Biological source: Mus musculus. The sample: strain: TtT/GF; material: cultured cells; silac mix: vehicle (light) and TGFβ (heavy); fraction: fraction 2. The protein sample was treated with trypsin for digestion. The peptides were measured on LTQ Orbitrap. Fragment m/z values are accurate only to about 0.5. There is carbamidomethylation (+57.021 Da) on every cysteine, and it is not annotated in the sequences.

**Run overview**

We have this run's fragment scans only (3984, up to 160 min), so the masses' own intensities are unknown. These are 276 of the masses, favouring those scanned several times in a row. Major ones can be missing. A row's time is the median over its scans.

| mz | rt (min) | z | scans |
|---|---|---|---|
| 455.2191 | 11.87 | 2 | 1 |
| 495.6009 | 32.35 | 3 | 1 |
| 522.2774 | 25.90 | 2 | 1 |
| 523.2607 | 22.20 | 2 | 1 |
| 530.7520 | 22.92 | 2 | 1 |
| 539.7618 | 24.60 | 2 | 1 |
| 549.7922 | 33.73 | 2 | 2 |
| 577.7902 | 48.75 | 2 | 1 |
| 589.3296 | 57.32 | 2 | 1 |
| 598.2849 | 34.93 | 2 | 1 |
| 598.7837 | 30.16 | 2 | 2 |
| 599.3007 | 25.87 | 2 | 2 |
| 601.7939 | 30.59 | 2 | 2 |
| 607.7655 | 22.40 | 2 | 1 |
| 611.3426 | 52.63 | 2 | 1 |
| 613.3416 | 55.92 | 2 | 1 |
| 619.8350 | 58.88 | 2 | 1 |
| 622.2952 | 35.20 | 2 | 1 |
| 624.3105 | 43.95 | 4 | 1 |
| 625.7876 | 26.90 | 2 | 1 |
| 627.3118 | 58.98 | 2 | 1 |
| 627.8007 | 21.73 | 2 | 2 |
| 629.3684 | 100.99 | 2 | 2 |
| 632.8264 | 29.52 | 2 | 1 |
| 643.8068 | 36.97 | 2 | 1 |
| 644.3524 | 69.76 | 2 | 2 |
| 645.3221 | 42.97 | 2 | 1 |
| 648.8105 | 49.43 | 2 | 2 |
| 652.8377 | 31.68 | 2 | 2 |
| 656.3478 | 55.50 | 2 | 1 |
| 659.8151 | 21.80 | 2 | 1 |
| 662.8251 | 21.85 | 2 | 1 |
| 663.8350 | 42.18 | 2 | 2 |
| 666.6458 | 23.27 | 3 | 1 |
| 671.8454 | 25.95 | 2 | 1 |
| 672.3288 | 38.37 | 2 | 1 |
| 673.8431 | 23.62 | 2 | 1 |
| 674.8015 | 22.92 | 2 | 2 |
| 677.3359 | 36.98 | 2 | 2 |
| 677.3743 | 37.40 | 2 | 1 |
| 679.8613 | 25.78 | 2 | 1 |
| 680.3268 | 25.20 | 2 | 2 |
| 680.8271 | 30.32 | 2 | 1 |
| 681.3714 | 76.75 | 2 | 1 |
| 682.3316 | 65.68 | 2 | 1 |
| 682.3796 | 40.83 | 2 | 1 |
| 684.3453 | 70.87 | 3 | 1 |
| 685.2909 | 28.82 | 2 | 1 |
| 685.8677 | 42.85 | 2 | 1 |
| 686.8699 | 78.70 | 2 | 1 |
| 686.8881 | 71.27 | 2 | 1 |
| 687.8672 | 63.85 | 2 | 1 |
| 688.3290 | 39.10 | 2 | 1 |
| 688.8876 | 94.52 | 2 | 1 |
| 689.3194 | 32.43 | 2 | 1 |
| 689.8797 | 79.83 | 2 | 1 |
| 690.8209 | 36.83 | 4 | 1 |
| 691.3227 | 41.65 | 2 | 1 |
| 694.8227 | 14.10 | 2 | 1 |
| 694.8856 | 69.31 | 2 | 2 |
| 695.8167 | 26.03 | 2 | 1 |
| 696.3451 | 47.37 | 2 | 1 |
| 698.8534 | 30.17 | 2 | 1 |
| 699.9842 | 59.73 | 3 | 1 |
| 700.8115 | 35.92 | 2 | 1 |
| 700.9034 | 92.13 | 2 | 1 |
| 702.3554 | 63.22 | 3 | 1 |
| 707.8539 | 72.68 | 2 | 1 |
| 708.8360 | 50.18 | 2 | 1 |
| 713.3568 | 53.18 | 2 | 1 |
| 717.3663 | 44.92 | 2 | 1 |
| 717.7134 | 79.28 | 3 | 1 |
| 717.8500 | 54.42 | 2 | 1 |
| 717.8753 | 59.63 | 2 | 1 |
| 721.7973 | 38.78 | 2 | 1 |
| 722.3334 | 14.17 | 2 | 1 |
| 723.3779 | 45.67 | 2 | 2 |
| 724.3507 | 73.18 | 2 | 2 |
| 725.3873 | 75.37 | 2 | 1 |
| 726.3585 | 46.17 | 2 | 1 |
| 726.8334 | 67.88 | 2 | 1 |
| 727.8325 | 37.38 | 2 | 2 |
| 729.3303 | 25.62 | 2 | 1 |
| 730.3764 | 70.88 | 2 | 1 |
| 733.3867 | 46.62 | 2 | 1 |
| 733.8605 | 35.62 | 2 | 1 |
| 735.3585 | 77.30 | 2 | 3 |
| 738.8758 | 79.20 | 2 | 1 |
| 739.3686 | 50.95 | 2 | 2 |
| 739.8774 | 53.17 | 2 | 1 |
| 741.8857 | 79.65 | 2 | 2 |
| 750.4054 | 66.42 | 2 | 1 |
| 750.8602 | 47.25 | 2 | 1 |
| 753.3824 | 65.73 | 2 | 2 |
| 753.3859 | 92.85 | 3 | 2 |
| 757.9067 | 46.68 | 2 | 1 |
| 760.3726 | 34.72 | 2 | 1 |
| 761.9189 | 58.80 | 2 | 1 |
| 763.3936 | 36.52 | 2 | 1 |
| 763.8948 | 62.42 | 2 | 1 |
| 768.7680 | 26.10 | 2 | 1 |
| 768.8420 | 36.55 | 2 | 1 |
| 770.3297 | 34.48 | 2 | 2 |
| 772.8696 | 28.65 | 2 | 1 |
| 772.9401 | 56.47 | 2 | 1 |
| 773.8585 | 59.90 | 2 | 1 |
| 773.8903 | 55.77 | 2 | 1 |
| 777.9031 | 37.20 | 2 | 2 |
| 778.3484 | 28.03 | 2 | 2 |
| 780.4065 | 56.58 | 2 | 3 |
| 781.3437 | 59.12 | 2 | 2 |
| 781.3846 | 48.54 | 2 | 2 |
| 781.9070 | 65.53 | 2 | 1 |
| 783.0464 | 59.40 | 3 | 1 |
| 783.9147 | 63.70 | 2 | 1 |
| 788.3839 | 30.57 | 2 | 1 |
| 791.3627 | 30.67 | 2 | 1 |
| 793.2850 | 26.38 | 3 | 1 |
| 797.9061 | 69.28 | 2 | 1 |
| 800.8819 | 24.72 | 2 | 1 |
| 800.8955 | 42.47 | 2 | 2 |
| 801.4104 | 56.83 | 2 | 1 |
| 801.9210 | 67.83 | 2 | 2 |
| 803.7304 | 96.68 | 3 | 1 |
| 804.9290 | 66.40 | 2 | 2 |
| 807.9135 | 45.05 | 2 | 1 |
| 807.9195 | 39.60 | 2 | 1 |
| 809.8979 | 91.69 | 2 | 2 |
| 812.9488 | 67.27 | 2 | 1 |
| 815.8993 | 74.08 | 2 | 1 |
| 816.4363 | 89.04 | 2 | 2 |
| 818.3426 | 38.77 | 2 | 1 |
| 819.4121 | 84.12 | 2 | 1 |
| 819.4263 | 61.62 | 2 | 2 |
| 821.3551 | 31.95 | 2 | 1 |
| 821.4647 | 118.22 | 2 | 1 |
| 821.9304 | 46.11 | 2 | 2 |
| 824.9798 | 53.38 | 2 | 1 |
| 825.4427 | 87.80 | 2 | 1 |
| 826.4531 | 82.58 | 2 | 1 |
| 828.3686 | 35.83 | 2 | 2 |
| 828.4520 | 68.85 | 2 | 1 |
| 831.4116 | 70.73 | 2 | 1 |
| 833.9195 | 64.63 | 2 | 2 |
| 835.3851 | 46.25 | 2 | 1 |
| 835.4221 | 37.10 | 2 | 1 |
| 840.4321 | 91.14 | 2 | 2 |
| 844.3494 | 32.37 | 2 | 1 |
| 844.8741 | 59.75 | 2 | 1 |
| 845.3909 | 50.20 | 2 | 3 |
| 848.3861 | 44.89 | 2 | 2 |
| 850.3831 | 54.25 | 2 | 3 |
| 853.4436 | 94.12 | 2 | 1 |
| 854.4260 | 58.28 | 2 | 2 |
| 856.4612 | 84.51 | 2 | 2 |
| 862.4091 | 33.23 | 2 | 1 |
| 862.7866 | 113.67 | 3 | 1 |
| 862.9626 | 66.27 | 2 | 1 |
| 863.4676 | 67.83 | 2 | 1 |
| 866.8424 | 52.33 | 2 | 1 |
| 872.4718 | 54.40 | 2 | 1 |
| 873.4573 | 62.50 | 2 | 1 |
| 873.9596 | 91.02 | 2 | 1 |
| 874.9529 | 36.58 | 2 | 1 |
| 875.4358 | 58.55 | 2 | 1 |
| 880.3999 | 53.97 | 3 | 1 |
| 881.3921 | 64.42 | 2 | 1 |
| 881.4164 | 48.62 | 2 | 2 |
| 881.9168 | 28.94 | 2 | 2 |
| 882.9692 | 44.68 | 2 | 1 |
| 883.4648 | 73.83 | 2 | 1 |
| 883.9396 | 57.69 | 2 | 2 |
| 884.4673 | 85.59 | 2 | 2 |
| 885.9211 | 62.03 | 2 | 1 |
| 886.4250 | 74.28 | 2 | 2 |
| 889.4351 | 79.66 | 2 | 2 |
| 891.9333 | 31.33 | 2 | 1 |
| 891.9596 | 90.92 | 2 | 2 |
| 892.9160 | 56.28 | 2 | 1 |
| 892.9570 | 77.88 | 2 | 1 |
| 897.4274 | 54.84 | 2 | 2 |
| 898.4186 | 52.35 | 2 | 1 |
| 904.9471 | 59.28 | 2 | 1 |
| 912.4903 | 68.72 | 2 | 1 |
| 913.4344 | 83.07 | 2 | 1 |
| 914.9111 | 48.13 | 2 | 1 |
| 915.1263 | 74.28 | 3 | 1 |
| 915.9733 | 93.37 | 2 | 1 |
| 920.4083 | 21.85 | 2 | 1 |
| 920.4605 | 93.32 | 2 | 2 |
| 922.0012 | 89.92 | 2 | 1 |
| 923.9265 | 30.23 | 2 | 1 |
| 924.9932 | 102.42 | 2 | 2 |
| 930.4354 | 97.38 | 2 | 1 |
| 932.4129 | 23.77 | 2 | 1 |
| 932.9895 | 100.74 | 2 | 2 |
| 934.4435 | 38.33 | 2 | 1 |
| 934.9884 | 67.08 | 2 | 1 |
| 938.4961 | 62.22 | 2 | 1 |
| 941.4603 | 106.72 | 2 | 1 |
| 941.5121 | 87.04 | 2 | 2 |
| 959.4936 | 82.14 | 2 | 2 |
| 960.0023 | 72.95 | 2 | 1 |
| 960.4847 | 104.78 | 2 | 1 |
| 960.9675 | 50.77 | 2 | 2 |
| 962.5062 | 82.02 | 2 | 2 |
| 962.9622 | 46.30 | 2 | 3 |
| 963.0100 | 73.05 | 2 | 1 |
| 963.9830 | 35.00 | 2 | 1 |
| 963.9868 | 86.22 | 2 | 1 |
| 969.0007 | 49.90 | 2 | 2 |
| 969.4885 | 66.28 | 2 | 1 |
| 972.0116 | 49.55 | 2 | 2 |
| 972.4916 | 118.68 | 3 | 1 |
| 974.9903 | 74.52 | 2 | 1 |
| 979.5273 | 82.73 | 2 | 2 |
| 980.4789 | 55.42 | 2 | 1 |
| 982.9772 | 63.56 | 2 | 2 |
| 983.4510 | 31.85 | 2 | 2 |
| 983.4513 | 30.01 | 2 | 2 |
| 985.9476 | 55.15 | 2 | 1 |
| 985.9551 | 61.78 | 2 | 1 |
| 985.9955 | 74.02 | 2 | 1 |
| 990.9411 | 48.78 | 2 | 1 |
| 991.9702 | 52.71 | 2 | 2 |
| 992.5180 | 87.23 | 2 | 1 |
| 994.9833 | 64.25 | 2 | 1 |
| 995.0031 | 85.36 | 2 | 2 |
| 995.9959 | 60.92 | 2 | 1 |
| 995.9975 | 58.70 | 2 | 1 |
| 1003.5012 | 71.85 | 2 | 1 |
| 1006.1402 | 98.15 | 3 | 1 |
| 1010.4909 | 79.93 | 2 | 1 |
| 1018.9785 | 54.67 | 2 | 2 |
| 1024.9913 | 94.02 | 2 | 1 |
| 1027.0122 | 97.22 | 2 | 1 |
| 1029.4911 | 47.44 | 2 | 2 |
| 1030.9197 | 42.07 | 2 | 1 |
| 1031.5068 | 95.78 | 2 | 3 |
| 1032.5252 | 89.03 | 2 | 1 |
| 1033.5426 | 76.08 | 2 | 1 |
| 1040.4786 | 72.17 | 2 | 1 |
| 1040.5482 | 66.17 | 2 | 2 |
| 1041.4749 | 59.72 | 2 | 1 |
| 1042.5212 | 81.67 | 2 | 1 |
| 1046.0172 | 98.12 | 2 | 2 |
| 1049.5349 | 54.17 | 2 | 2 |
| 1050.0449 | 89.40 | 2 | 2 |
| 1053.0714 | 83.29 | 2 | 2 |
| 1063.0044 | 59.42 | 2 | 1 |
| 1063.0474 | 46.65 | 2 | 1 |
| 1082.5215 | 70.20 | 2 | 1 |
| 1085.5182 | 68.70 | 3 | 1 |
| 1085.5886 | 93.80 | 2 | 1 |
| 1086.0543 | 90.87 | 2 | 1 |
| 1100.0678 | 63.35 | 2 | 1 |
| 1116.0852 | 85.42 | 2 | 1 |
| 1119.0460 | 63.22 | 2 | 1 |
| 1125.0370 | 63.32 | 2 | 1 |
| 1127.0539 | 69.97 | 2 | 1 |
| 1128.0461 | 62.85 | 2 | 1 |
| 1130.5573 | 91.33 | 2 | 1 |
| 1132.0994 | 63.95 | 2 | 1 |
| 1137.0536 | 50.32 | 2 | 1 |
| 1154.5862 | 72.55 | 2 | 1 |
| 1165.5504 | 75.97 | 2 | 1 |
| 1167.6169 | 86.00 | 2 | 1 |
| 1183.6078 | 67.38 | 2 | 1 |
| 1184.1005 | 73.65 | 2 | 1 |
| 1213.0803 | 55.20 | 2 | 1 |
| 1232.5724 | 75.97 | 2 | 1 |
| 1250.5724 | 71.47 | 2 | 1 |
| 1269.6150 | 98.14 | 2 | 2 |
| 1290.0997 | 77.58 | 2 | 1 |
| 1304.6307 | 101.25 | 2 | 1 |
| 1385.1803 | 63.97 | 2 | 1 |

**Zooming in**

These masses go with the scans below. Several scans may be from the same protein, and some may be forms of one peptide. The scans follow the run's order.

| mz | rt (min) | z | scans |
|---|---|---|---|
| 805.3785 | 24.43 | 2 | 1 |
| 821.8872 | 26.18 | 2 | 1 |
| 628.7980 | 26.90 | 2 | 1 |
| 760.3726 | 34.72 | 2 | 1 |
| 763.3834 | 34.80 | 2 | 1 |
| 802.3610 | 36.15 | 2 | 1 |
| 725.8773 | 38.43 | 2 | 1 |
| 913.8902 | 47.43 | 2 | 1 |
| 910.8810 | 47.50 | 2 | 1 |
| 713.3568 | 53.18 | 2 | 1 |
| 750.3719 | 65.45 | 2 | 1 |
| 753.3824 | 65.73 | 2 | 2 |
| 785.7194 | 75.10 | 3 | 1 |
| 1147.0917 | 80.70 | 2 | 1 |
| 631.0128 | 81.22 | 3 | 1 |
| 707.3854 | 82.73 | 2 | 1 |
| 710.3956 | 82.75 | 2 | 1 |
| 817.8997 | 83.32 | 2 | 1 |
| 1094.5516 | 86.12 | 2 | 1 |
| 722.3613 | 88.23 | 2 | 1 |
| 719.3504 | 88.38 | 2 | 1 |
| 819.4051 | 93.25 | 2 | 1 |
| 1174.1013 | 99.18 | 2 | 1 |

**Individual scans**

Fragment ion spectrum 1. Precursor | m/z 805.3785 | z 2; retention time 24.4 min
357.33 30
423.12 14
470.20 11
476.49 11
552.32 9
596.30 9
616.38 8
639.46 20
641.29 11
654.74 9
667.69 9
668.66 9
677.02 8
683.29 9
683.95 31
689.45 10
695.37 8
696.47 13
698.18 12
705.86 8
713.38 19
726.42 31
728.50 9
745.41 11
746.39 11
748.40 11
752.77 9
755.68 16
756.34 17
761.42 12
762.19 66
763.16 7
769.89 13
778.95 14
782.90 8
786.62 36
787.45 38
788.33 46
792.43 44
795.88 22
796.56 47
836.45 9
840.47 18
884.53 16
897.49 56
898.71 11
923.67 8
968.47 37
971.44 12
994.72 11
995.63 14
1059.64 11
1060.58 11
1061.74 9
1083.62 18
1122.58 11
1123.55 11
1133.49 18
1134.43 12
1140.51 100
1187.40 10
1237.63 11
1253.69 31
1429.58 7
Top hit: NELLGDAGNSSENQR(+6)
Reliability: 99%
Runners-up: none
Fragment annotation: 357.33 is b3, 470.20 is b4, 552.32 is y4, 639.46 is y5, 683.95 is y13 2+, 695.37 is b7-H2O, 696.47 is b7-NH3, 713.38 is b7, 726.42 is y6, 748.40 is y14 2+, 796.56 is p-H2O 2+, 840.47 is y7, 884.53 is b9, 897.49 is y8, 968.47 is y9, 971.44 is b10, 1083.62 is y10, 1122.58 is y11-H2O, 1140.51 is y11, 1253.69 is y12, 1429.58 is b14

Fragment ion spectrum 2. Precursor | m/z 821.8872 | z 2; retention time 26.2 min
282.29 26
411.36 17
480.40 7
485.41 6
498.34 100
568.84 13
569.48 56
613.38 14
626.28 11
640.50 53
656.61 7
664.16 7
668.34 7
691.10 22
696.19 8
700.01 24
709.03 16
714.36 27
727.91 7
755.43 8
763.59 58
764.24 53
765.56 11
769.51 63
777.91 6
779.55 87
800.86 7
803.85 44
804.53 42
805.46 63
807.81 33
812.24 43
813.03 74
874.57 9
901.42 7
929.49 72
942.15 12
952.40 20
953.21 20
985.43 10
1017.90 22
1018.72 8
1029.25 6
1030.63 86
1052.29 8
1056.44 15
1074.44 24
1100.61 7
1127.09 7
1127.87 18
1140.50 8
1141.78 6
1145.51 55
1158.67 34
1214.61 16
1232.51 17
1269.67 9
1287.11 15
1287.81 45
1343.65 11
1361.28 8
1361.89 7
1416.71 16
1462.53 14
Top hit: LLEEQTCEAASETR(+6)
Reliability: 99%
Runners-up: none
Fragment annotation: 282.29 is y2, 411.36 is y3, 480.40 is y4-H2O, 485.41 is b4, 498.34 is y4, 569.48 is y5, 613.38 is b5, 640.50 is y6, 700.01 is y12-H2O 2+, 709.03 is y12 2+, 714.36 is b6, 765.56 is y13 2+, 769.51 is y7, 813.03 is p-H2O 2+, 874.57 is b7, 929.49 is y8, 985.43 is b8-H2O, 1030.63 is y9, 1056.44 is b9-H2O, 1074.44 is b9, 1141.78 is y10-NH3, 1145.51 is b10, 1158.67 is y10, 1214.61 is b11-H2O, 1232.51 is b11, 1269.67 is y11-H2O, 1287.81 is y11, 1343.65 is b12-H2O, 1361.89 is b12, 1416.71 is y12, 1462.53 is b13

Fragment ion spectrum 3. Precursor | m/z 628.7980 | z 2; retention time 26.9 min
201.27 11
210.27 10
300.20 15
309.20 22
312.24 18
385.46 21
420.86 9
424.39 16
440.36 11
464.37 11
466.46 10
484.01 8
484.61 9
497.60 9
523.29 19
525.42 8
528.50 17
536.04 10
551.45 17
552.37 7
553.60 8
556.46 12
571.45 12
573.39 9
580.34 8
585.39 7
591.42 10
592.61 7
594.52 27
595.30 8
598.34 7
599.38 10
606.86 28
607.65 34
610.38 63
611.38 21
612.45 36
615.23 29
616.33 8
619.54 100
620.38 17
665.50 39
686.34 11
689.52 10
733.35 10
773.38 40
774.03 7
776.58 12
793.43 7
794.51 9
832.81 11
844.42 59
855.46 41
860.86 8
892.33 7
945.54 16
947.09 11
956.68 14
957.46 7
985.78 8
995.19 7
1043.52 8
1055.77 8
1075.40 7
Top hit: SPDIASASTDMR(+6)
Reliability: 99%
Runners-up: none
Fragment annotation: 300.20 is b3, 312.24 is y2, 528.50 is y4, 571.45 is b6, 585.39 is y11 2+, 598.34 is y5-NH3, 615.23 is y5, 616.33 is y5 isotope, 619.54 is p-H2O 2+, 686.34 is y6, 773.38 is y7, 844.42 is y8, 945.54 is b10

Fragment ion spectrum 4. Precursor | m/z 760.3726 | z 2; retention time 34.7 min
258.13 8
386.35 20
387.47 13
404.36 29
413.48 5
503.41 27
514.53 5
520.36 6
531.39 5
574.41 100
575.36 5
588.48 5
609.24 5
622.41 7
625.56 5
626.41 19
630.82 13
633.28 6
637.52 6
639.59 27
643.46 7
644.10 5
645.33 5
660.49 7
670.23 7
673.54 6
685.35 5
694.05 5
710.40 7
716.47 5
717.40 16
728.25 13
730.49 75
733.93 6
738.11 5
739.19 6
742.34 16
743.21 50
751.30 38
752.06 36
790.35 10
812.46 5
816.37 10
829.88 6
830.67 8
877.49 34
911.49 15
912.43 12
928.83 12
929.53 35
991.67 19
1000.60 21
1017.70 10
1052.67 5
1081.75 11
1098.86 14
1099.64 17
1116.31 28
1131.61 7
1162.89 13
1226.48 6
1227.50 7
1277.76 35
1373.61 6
Top hit: IEDGNNFGVAVQEK
Reliability: 99%
Runners-up: none
Fragment annotation: 386.35 is y3-H2O, 404.36 is y3, 503.41 is y4, 574.41 is y5, 575.36 is y5 isotope, 626.41 is b6-NH3, 639.59 is y12 2+, 643.46 is b6, 673.54 is y6, 730.49 is y7, 751.30 is p-H2O 2+, 790.35 is b7, 877.49 is y8, 929.53 is b9-NH3, 991.67 is y9, 1000.60 is b10-NH3, 1017.70 is b10, 1099.64 is b11-NH3, 1162.89 is y11, 1277.76 is y12, 1373.61 is b13

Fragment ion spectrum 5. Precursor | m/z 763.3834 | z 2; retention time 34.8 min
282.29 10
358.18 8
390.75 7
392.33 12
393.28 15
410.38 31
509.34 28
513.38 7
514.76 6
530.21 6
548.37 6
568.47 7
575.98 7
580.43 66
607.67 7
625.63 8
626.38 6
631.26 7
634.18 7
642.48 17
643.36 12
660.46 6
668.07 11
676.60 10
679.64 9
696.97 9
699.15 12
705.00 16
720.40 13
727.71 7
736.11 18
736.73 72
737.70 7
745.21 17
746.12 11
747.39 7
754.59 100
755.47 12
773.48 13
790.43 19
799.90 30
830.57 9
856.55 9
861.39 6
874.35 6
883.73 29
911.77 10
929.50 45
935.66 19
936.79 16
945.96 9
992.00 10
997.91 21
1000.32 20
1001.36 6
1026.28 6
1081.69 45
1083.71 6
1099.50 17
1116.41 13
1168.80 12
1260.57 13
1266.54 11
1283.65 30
Against scan 4, the neutral mass is about 6.02 Da heavier. Recurring here: scan 4's b7. Moved by the same mass: scan 4's y3 to 410.38, y4 to 509.34, y5 to 580.43, y6 to 679.64, y7 to 736.73.
Top hit: IEDGNNFGVAVQEK(+6)
Reliability: 99%
Runners-up: none
Fragment annotation: 282.29 is y2, 358.18 is b3, 392.33 is y3-H2O, 393.28 is y3-NH3, 410.38 is y3, 509.34 is y4, 575.98 is y11-H2O 2+, 580.43 is y5, 642.48 is y12 2+, 679.64 is y6, 736.73 is y7, 737.70 is y7 isotope, 754.59 is p-H2O 2+, 773.48 is b7-NH3, 790.43 is b7, 883.73 is y8, 929.50 is b9-NH3, 1099.50 is b11-NH3, 1168.80 is y11, 1283.65 is y12

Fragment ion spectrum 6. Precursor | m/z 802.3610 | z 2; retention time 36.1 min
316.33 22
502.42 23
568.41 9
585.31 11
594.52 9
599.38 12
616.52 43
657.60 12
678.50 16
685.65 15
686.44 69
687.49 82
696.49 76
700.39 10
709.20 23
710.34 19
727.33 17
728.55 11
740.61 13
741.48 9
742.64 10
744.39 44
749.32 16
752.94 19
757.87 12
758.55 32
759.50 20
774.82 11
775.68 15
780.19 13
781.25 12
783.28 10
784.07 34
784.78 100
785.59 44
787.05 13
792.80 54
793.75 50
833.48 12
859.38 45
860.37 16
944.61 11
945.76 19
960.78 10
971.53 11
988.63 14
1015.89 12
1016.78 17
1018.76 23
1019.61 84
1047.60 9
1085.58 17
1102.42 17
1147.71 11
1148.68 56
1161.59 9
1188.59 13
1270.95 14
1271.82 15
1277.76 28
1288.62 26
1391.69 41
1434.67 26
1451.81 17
Top hit: VLNEECDQNWYK(+6)
Reliability: 99%
Runners-up: none
Fragment annotation: 316.33 is y2, 502.42 is y3, 568.41 is b5-NH3, 585.31 is b5, 599.38 is y4-NH3, 616.52 is y4, 696.49 is y10 2+, 727.33 is b6-H2O or y5-NH3, 744.39 is y5, 752.94 is y11 2+, 859.38 is y6, 971.53 is b8-NH3, 988.63 is b8, 1019.61 is y7, 1085.58 is b9-NH3, 1102.42 is b9, 1148.68 is y8, 1277.76 is y9, 1288.62 is b10, 1391.69 is y10, 1434.67 is b11-NH3, 1451.81 is b11

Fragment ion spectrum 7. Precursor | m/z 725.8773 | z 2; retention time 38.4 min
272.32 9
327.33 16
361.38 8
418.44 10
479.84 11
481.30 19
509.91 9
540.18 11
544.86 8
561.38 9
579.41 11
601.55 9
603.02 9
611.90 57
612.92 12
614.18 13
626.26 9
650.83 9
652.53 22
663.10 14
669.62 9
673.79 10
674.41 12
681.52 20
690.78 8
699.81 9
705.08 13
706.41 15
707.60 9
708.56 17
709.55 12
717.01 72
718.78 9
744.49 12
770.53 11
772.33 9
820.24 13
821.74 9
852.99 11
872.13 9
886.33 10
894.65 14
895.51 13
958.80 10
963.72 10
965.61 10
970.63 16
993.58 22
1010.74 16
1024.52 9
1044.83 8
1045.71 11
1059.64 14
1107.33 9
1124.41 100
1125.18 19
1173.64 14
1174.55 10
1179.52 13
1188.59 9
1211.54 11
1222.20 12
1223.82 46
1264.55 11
Top hit: NLVNDDDAIVAASK(+6)
Reliability: 65%
Runners-up: none
Fragment annotation: 327.33 is b3, 481.30 is y5, 717.01 is p-H2O 2+, 970.63 is b9, 993.58 is y10-NH3, 1010.74 is y10, 1124.41 is y11, 1211.54 is b12, 1223.82 is y12

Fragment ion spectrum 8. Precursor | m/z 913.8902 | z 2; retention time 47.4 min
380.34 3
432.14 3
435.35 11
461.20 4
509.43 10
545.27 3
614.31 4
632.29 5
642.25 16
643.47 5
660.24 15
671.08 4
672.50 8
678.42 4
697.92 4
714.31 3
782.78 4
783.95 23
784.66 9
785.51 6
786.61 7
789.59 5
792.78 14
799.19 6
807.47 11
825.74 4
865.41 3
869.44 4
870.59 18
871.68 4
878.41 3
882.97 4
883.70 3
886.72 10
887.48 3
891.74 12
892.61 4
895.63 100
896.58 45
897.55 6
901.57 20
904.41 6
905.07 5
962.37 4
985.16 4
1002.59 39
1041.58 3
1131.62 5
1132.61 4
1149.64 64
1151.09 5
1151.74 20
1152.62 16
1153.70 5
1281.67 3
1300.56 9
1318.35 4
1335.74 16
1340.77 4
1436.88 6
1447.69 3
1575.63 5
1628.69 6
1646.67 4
Top hit: ETCTWFTDNYEQAR(+6)
Reliability: 99%
Runners-up: none
Fragment annotation: 380.34 is y3, 509.43 is y4, 660.24 is b5-H2O, 672.50 is y5, 678.42 is b5, 786.61 is y6, 799.19 is y12 2+, 807.47 is b6-H2O, 901.57 is y7, 905.07 is p-H2O 2+, 1002.59 is y8, 1041.58 is b8, 1131.62 is y9-H2O, 1149.64 is y9, 1300.56 is b10-H2O, 1335.74 is y10, 1436.88 is y11, 1447.69 is b11, 1575.63 is b12, 1628.69 is b13-H2O, 1646.67 is b13

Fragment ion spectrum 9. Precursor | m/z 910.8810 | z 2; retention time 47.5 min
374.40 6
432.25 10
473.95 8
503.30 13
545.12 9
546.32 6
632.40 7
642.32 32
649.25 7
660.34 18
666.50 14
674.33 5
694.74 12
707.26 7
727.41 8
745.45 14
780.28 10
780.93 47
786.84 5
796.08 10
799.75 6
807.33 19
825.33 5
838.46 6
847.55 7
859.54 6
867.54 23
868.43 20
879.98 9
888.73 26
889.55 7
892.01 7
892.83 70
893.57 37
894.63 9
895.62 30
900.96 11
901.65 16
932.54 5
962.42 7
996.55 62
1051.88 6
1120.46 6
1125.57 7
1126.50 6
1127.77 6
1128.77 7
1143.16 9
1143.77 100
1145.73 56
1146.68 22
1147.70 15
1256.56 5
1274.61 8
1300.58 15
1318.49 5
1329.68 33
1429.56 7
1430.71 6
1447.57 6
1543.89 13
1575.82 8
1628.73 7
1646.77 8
Against scan 8, this peptide measures about 6.02 Da lighter. Recurring here: scan 8's b11, b12 and b13. Moved by the same mass: that scan's y3 to 374.40, y4 to 503.30, y5 to 666.50, y6 to 780.28, y7 to 895.62.
Top hit: ETCTWFTDNYEQAR
Reliability: 99%
Runners-up: none
Fragment annotation: 374.40 is y3, 503.30 is y4, 660.34 is b5-H2O, 666.50 is y5, 780.28 is y6, 796.08 is y12 2+, 807.33 is b6-H2O, 825.33 is b6, 895.62 is y7, 996.55 is y8, 1125.57 is y9-H2O, 1143.77 is y9, 1300.58 is b10-H2O, 1318.49 is b10, 1329.68 is y10, 1429.56 is b11-H2O, 1447.57 is b11, 1575.82 is b12, 1628.73 is b13-H2O, 1646.77 is b13

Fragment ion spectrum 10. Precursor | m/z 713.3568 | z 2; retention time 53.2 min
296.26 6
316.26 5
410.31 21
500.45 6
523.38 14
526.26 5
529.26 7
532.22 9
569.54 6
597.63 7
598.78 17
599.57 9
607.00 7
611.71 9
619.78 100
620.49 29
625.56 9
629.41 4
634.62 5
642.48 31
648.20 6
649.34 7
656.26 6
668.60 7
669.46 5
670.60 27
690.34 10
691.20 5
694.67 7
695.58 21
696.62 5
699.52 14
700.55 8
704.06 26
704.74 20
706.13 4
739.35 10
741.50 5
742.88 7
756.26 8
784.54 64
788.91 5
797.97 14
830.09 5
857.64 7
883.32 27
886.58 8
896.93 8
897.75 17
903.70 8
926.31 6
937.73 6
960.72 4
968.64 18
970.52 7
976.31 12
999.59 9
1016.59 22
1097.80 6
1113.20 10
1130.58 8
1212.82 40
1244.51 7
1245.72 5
Top hit: NVDEAINFINDR(+6)
Reliability: 99%
Runners-up: none
Fragment annotation: 296.26 is y2, 410.31 is y3, 523.38 is y4, 529.26 is b5, 607.00 is y10 2+, 642.48 is b6, 670.60 is y5, 704.74 is p-H2O 2+, 739.35 is b7-NH3, 784.54 is y6, 886.58 is b8-NH3, 897.75 is y7, 968.64 is y8, 999.59 is b9-NH3, 1016.59 is b9, 1097.80 is y9, 1130.58 is b10, 1212.82 is y10, 1245.72 is b11

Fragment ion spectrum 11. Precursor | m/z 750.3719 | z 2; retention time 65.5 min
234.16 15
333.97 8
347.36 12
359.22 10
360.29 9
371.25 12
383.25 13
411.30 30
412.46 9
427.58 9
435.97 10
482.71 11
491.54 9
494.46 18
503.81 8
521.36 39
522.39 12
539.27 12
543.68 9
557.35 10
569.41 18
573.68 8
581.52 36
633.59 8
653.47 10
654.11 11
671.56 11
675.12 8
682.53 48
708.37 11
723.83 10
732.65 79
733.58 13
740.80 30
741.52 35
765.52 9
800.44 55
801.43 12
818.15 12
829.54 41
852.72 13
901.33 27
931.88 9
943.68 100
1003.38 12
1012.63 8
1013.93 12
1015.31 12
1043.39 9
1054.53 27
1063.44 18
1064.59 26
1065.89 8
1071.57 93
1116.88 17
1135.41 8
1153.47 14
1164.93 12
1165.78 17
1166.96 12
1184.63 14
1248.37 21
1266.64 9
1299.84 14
Top hit: EADIQNFTSFISK
Reliability: 99%
Runners-up: none
Fragment annotation: 234.16 is y2, 347.36 is y3, 411.30 is b4-H2O, 412.46 is b4-H2O isotope, 494.46 is y4, 539.27 is b5-H2O, 557.35 is b5, 581.52 is y5, 653.47 is b6-H2O, 671.56 is b6, 682.53 is y6, 741.52 is p-H2O 2+, 800.44 is b7-H2O, 829.54 is y7, 943.68 is y8, 1071.57 is y9, 1153.47 is b10, 1184.63 is y10, 1266.64 is b11, 1299.84 is y11

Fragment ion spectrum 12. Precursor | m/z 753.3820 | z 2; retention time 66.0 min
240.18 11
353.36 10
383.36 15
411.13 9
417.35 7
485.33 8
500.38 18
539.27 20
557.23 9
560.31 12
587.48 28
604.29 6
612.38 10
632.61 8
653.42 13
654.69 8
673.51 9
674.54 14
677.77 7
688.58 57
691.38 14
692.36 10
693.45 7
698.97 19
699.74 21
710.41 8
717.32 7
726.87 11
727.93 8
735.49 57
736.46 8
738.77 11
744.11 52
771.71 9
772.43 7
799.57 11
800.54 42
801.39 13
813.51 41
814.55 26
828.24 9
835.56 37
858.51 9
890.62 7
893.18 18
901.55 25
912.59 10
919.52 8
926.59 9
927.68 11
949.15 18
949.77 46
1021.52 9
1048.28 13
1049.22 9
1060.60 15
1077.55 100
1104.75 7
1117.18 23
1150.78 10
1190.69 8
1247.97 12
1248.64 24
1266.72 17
Compared with scan 11, the neutral mass is about 6.02 Da heavier. Recurring here: scan 11's b5 and b11. Moved by the same mass: scan 11's y2 to 240.18, y3 to 353.36, y4 to 500.38, y5 to 587.48, y6 to 688.58.
Top hit: EADIQNFTSFISK(+6)
Reliability: 99%
Runners-up: none
Fragment annotation: 240.18 is y2, 353.36 is y3, 500.38 is y4, 539.27 is b5-H2O, 557.23 is b5, 587.48 is y5, 653.42 is b6-H2O or y11 2+, 688.58 is y6, 744.11 is p-H2O 2+, 800.54 is b7-H2O, 835.56 is y7, 901.55 is b8-H2O, 919.52 is b8, 949.77 is y8, 1060.60 is y9-NH3, 1077.55 is y9, 1190.69 is y10, 1248.64 is b11-H2O, 1266.72 is b11

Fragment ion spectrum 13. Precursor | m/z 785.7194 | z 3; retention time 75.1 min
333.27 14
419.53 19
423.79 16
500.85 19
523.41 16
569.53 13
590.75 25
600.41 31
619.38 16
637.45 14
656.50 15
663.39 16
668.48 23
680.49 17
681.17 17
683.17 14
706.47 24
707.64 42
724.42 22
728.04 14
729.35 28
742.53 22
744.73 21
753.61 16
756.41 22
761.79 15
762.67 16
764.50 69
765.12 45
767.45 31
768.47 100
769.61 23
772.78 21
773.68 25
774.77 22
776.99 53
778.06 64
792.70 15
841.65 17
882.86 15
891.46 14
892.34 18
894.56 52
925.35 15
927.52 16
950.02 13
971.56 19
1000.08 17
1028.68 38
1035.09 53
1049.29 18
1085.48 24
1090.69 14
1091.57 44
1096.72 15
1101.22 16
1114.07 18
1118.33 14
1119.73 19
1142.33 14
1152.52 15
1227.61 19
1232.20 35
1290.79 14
Top hit: not identified

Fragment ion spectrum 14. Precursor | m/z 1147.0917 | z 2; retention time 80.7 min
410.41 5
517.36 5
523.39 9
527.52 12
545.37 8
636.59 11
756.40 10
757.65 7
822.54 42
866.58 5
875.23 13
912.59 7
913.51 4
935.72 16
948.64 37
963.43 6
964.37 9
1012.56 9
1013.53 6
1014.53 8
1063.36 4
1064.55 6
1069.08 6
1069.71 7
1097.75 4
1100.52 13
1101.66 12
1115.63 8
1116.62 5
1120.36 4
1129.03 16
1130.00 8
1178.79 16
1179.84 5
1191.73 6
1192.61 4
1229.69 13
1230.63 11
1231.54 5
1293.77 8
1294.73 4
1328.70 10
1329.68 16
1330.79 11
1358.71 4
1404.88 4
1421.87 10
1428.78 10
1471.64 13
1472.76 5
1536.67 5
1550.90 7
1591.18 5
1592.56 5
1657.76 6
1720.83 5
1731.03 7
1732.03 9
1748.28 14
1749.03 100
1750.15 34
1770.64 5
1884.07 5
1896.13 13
Top hit: VGIGAFPTEQDNEIGELLQTR(+6)
Reliability: 99%
Runners-up: none
Fragment annotation: 410.41 is y3, 517.36 is a6, 523.39 is y4, 527.52 is b6-H2O, 545.37 is b6, 636.59 is y5, 822.54 is y7, 875.23 is y15 2+, 935.72 is y8, 948.64 is y16 2+, 1012.56 is y18 2+, 1069.08 is y19 2+, 1115.63 is b11, 1116.62 is b11 isotope, 1178.79 is y10, 1179.84 is y10 isotope, 1229.69 is b12, 1230.63 is b12 isotope, 1293.77 is y11, 1294.73 is y11 isotope, 1358.71 is b13, 1404.88 is y12-NH3, 1421.87 is y12, 1550.90 is y13, 1657.76 is b16, 1731.03 is y15-H2O, 1732.03 is y15-NH3, 1749.03 is y15, 1750.15 is y15 isotope, 1884.07 is b18, 1896.13 is y16

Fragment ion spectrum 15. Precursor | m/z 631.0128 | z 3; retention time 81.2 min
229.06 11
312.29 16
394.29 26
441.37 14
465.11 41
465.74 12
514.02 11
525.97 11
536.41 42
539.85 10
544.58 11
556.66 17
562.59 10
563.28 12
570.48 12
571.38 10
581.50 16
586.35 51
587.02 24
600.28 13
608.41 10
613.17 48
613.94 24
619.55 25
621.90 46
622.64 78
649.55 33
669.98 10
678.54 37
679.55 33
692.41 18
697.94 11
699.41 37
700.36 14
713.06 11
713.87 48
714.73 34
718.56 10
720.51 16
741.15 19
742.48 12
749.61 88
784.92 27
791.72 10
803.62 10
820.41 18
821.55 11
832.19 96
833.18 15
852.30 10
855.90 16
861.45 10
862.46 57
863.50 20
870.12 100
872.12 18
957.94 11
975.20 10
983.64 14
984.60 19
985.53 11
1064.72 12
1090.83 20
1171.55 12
Top hit: DIGEGNLSTAAAAALAAAAVK(+6)
Reliability: 99%
Runners-up: none
Fragment annotation: 229.06 is b2, 394.29 is y4, 465.11 is y5, 536.41 is y6, 586.35 is b6 or b13 2+, 613.17 is b14-H2O 2+, 621.90 is b14 2+, 649.55 is y7, 678.54 is b15 2+, 699.41 is b7, 700.36 is b7 isotope, 713.87 is b16 2+, 720.51 is y8, 749.61 is b17 2+, 784.92 is b18 2+, 791.72 is y9, 803.62 is y18 2+, 820.41 is b19 2+, 832.19 is y19 2+, 862.46 is y10, 863.50 is y10 isotope, 870.12 is b20 2+, 1171.55 is b13

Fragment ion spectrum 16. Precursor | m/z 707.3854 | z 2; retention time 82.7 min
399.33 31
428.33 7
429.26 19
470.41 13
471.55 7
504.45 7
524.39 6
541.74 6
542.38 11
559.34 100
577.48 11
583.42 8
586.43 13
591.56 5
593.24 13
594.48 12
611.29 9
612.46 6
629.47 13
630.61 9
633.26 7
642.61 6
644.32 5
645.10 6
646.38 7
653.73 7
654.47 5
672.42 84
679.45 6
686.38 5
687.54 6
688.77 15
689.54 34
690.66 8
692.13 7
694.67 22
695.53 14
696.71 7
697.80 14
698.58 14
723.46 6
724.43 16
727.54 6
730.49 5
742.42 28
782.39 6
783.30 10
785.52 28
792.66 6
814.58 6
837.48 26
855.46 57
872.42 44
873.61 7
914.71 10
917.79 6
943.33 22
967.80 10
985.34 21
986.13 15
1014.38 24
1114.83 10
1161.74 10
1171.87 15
Top hit: LEWLSLLPDAEK
Reliability: 99%
Runners-up: none
Fragment annotation: 429.26 is b3, 524.39 is b4-H2O, 542.38 is b4, 559.34 is y5, 586.43 is y10 2+, 611.29 is b5-H2O, 629.47 is b5, 654.47 is y6-H2O, 672.42 is y6, 724.43 is b6-H2O, 742.42 is b6, 785.52 is y7, 837.48 is b7-H2O, 855.46 is b7, 872.42 is y8, 873.61 is y8 isotope, 1171.87 is y10

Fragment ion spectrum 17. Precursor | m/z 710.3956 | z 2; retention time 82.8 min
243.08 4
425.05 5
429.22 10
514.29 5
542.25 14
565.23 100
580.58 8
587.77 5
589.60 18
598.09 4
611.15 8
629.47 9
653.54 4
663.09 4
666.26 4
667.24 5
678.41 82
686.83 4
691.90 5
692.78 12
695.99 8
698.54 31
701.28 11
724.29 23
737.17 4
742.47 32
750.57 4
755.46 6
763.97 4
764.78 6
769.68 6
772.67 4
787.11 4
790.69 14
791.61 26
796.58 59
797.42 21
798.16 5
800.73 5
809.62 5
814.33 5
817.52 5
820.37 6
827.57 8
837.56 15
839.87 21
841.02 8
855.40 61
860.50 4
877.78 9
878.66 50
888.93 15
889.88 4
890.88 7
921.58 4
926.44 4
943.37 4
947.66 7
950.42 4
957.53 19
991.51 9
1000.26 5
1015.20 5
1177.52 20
Against scan 16, this peptide measures about 6.02 Da heavier. Shared peaks include that scan's b3, b4, b5, b6 and b7. Shifted by that mass: that scan's y5 to 565.23, y6 to 678.41, y7 to 791.61, y8 to 878.66, y10 to 1177.52.
Top hit: LEWLSLLPDAEK(+6)
Reliability: 99%
Runners-up: none
Fragment annotation: 243.08 is b2, 429.22 is b3, 514.29 is a4, 542.25 is b4, 565.23 is y5, 589.60 is y10 2+, 629.47 is b5, 678.41 is y6, 701.28 is p-H2O 2+, 724.29 is b6-H2O, 742.47 is b6, 791.61 is y7, 837.56 is b7-H2O, 855.40 is b7, 860.50 is y8-H2O, 878.66 is y8, 991.51 is y9, 1177.52 is y10

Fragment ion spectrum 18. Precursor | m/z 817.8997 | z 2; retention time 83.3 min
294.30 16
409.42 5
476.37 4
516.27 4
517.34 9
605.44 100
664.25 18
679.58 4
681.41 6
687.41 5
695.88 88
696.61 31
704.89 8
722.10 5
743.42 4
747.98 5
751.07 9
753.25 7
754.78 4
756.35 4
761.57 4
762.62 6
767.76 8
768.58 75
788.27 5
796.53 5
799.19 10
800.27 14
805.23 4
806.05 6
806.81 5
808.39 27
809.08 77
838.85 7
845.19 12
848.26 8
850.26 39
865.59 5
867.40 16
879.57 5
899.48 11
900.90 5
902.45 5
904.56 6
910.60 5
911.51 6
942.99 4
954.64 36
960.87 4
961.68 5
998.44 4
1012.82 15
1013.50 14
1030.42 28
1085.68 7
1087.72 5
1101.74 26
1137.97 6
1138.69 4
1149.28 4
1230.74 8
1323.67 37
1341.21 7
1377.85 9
Top hit: QEFEFWYPVDLR(+6)
Reliability: 99%
Runners-up: none
Fragment annotation: 294.30 is y2, 409.42 is y3, 516.27 is b4-H2O, 517.34 is b4-NH3, 605.44 is y5, 664.25 is b5-NH3, 681.41 is b5, 768.58 is y6, 809.08 is p-H2O 2+, 867.40 is b6, 954.64 is y7, 1013.50 is b7-NH3, 1030.42 is b7, 1101.74 is y8, 1230.74 is y9, 1323.67 is b10-H2O, 1377.85 is y10

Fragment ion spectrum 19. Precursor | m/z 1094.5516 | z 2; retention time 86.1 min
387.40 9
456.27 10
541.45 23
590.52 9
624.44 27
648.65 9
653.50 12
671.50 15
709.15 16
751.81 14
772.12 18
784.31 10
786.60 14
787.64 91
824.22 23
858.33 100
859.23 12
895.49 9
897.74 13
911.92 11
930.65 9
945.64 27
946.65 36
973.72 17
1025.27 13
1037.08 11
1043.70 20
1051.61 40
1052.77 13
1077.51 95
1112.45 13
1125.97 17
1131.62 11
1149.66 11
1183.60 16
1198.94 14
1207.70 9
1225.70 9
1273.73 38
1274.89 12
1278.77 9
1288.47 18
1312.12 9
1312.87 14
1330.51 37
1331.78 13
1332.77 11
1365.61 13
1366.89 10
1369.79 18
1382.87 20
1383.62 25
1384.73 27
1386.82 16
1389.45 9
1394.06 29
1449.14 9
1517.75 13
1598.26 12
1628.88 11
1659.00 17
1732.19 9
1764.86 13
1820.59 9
Top hit: ELMGEEILGASLSAPLTCYK(+6)
Reliability: 90%
Runners-up: none
Fragment annotation: 671.50 is b6-H2O, 784.31 is b7-H2O, 787.64 is y6, 858.33 is y7, 859.23 is y7 isotope, 945.64 is y8, 973.72 is y18 2+, 1043.70 is b10, 1225.70 is b12-H2O, 1273.73 is y12, 1274.89 is y12 isotope, 1312.87 is b13-H2O, 1330.51 is b13, 1369.79 is y13-NH3, 1383.62 is b14-H2O, 1386.82 is y13, 1628.88 is y15

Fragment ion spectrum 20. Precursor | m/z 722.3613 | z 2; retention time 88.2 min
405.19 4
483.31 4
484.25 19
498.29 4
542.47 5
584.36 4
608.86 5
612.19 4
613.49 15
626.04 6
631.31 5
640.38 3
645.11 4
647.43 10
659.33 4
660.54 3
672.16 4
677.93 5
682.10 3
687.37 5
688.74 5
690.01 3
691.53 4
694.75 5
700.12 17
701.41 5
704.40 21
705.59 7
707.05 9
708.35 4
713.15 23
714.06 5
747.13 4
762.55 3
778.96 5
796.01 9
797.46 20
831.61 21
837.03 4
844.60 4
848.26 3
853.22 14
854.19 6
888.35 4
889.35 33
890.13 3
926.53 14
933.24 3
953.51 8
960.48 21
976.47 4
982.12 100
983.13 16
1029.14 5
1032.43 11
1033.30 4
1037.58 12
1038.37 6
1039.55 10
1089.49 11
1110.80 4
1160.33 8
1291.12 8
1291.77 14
Top hit: GFEALEALEEAMK(+6)
Reliability: 99%
Runners-up: none
Fragment annotation: 405.19 is b4, 484.25 is y4, 613.49 is y5, 647.43 is b6, 708.35 is y6-H2O, 713.15 is p-H2O 2+, 797.46 is y7, 831.61 is b8, 926.53 is y8, 960.48 is b9, 1039.55 is y9, 1089.49 is b10, 1291.77 is b12

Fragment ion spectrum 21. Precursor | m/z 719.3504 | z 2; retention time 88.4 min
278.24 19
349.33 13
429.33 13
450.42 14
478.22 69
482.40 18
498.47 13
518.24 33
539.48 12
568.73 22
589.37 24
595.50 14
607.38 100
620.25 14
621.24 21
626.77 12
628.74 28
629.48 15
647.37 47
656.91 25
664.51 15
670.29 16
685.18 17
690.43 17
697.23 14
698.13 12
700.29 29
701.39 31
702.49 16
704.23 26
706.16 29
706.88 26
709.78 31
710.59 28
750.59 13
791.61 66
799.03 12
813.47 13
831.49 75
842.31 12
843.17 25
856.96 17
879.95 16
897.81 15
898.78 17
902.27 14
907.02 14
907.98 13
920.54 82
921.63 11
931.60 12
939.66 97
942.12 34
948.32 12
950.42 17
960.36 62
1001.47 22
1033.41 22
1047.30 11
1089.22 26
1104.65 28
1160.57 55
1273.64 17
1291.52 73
Compared with scan 20, the neutral mass is about 6.02 Da lighter. The peaks in common include that scan's b6, b8, b9 and b12. Moved by the same mass: scan 20's y4 to 478.22, y5 to 607.38, y7 to 791.61, y8 to 920.54, y9 to 1033.41.
Top hit: GFEALEALEEAMK
Reliability: 99%
Runners-up: none
Fragment annotation: 278.24 is y2, 349.33 is y3, 478.22 is y4, 518.24 is b5, 589.37 is y5-H2O, 607.38 is y5, 629.48 is b6-H2O, 647.37 is b6, 700.29 is b7-H2O, 791.61 is y7, 813.47 is b8-H2O, 831.49 is b8, 920.54 is y8, 921.63 is y8 isotope, 960.36 is b9, 1033.41 is y9, 1104.65 is y10, 1160.57 is b11, 1273.64 is b12-H2O, 1291.52 is b12

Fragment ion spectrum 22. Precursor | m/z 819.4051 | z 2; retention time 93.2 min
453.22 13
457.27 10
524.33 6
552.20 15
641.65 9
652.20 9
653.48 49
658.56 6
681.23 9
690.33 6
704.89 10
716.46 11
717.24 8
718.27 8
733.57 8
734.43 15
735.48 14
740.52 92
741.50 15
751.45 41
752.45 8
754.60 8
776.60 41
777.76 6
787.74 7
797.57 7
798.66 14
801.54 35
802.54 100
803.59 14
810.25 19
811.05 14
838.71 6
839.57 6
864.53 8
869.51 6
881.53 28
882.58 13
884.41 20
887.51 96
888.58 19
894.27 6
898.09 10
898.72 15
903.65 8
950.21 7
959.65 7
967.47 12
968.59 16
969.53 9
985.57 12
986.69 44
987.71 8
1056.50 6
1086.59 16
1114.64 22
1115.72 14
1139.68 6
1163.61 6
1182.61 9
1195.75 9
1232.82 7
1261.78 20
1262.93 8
Top hit: DNFFQVFSPVFER(+6)
Reliability: 99%
Runners-up: none
Fragment annotation: 457.27 is y3, 524.33 is b4, 653.48 is y5, 734.43 is b6-NH3, 740.52 is y6, 741.50 is y6 isotope, 751.45 is b6, 752.45 is b6 isotope, 869.51 is y7-H2O, 881.53 is b7-NH3, 882.58 is b7-NH3 isotope, 887.51 is y7, 888.58 is y7 isotope, 967.47 is b8-H2O, 968.59 is y8-H2O or b8-NH3, 985.57 is b8, 986.69 is y8, 987.71 is y8 isotope, 1114.64 is y9, 1115.72 is y9 isotope, 1163.61 is b10-H2O, 1261.78 is y10, 1262.93 is y10 isotope

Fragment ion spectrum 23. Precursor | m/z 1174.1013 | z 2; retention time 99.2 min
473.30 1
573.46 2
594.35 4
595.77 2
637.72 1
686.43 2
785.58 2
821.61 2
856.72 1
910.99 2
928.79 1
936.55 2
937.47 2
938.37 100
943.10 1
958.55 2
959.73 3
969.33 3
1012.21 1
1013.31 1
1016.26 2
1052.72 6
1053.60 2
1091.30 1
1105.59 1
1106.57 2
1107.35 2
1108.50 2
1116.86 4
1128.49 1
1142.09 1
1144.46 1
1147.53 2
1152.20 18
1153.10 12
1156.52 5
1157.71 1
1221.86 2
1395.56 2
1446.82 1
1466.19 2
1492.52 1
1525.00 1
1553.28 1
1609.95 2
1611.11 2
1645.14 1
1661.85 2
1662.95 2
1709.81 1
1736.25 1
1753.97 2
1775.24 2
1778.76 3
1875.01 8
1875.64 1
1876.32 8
Top hit: DGGSGVPPAGPGAASEALAVLTSFGR(+6)
Reliability: 90%
Runners-up: none
Fragment annotation: 686.43 is y6, 938.37 is y20 2+, 1016.26 is y22 2+, 1116.86 is y25 2+, 1609.95 is y17, 1611.11 is y17 isotope, 1661.85 is b20, 1875.01 is y20

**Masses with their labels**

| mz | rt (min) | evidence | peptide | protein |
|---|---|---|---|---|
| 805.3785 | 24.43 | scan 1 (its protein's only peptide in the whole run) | NELLGDAGNSSENQR(+6) | Vti1a (rests on one peptide) |
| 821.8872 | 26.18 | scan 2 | LLEEQTCEAASETR(+6) | Akap8 |
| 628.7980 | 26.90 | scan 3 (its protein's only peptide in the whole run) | SPDIASASTDMR(+6) | Cobll1 (rests on one peptide) |
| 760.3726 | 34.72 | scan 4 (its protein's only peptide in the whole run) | IEDGNNFGVAVQEK | Psme1 (rests on one peptide) |
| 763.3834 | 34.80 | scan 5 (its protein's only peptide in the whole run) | IEDGNNFGVAVQEK(+6) | Psme1 (rests on one peptide) |
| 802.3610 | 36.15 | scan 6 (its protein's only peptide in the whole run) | VLNEECDQNWYK(+6) | Grb2 (rests on one peptide) |
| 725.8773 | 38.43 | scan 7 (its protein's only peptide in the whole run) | NLVNDDDAIVAASK(+6) (uncertain) | Ube3a, if the peptide is right (rests on one peptide) |
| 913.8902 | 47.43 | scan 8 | ETCTWFTDNYEQAR(+6) | Gfus |
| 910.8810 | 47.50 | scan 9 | ETCTWFTDNYEQAR | Gfus |
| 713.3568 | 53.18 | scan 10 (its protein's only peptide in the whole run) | NVDEAINFINDR(+6) | Aldh3a2 (rests on one peptide) |
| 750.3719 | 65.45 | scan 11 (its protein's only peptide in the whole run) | EADIQNFTSFISK | Eci1 (rests on one peptide) |
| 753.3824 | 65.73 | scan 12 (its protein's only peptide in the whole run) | EADIQNFTSFISK(+6) | Eci1 (rests on one peptide) |
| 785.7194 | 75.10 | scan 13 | not assigned | - |
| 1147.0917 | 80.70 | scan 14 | VGIGAFPTEQDNEIGELLQTR(+6) | Adss2 |
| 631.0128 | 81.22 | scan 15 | DIGEGNLSTAAAAALAAAAVK(+6) | Smarcc2 |
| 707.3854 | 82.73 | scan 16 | LEWLSLLPDAEK | Esyt1 |
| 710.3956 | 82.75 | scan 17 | LEWLSLLPDAEK(+6) | Esyt1 |
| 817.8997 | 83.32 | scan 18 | QEFEFWYPVDLR(+6) | Lars1 |
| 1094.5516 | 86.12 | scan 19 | ELMGEEILGASLSAPLTCYK(+6) | Lars1 |
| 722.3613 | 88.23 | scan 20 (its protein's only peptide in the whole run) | GFEALEALEEAMK(+6) | Parp3 (rests on one peptide) |
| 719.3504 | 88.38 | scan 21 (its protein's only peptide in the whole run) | GFEALEALEEAMK | Parp3 (rests on one peptide) |
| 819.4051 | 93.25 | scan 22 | DNFFQVFSPVFER(+6) | Dnajc2 |
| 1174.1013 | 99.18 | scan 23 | DGGSGVPPAGPGAASEALAVLTSFGR(+6) | Esyt1 |

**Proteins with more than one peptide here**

- Scans 16, 17 and 23: 2 peptides of Extended synaptotagmin-1 (Esyt1, Q3U7R1). These scans cover residues 25-50 and 436-447 of its 1092 residues.
- Scans 18 and 19: 2 peptides of Leucine--tRNA ligase, cytoplasmic (Lars1, Q8BMJ2). These scans cover residues 353-372 and 662-673 of its 1178 residues.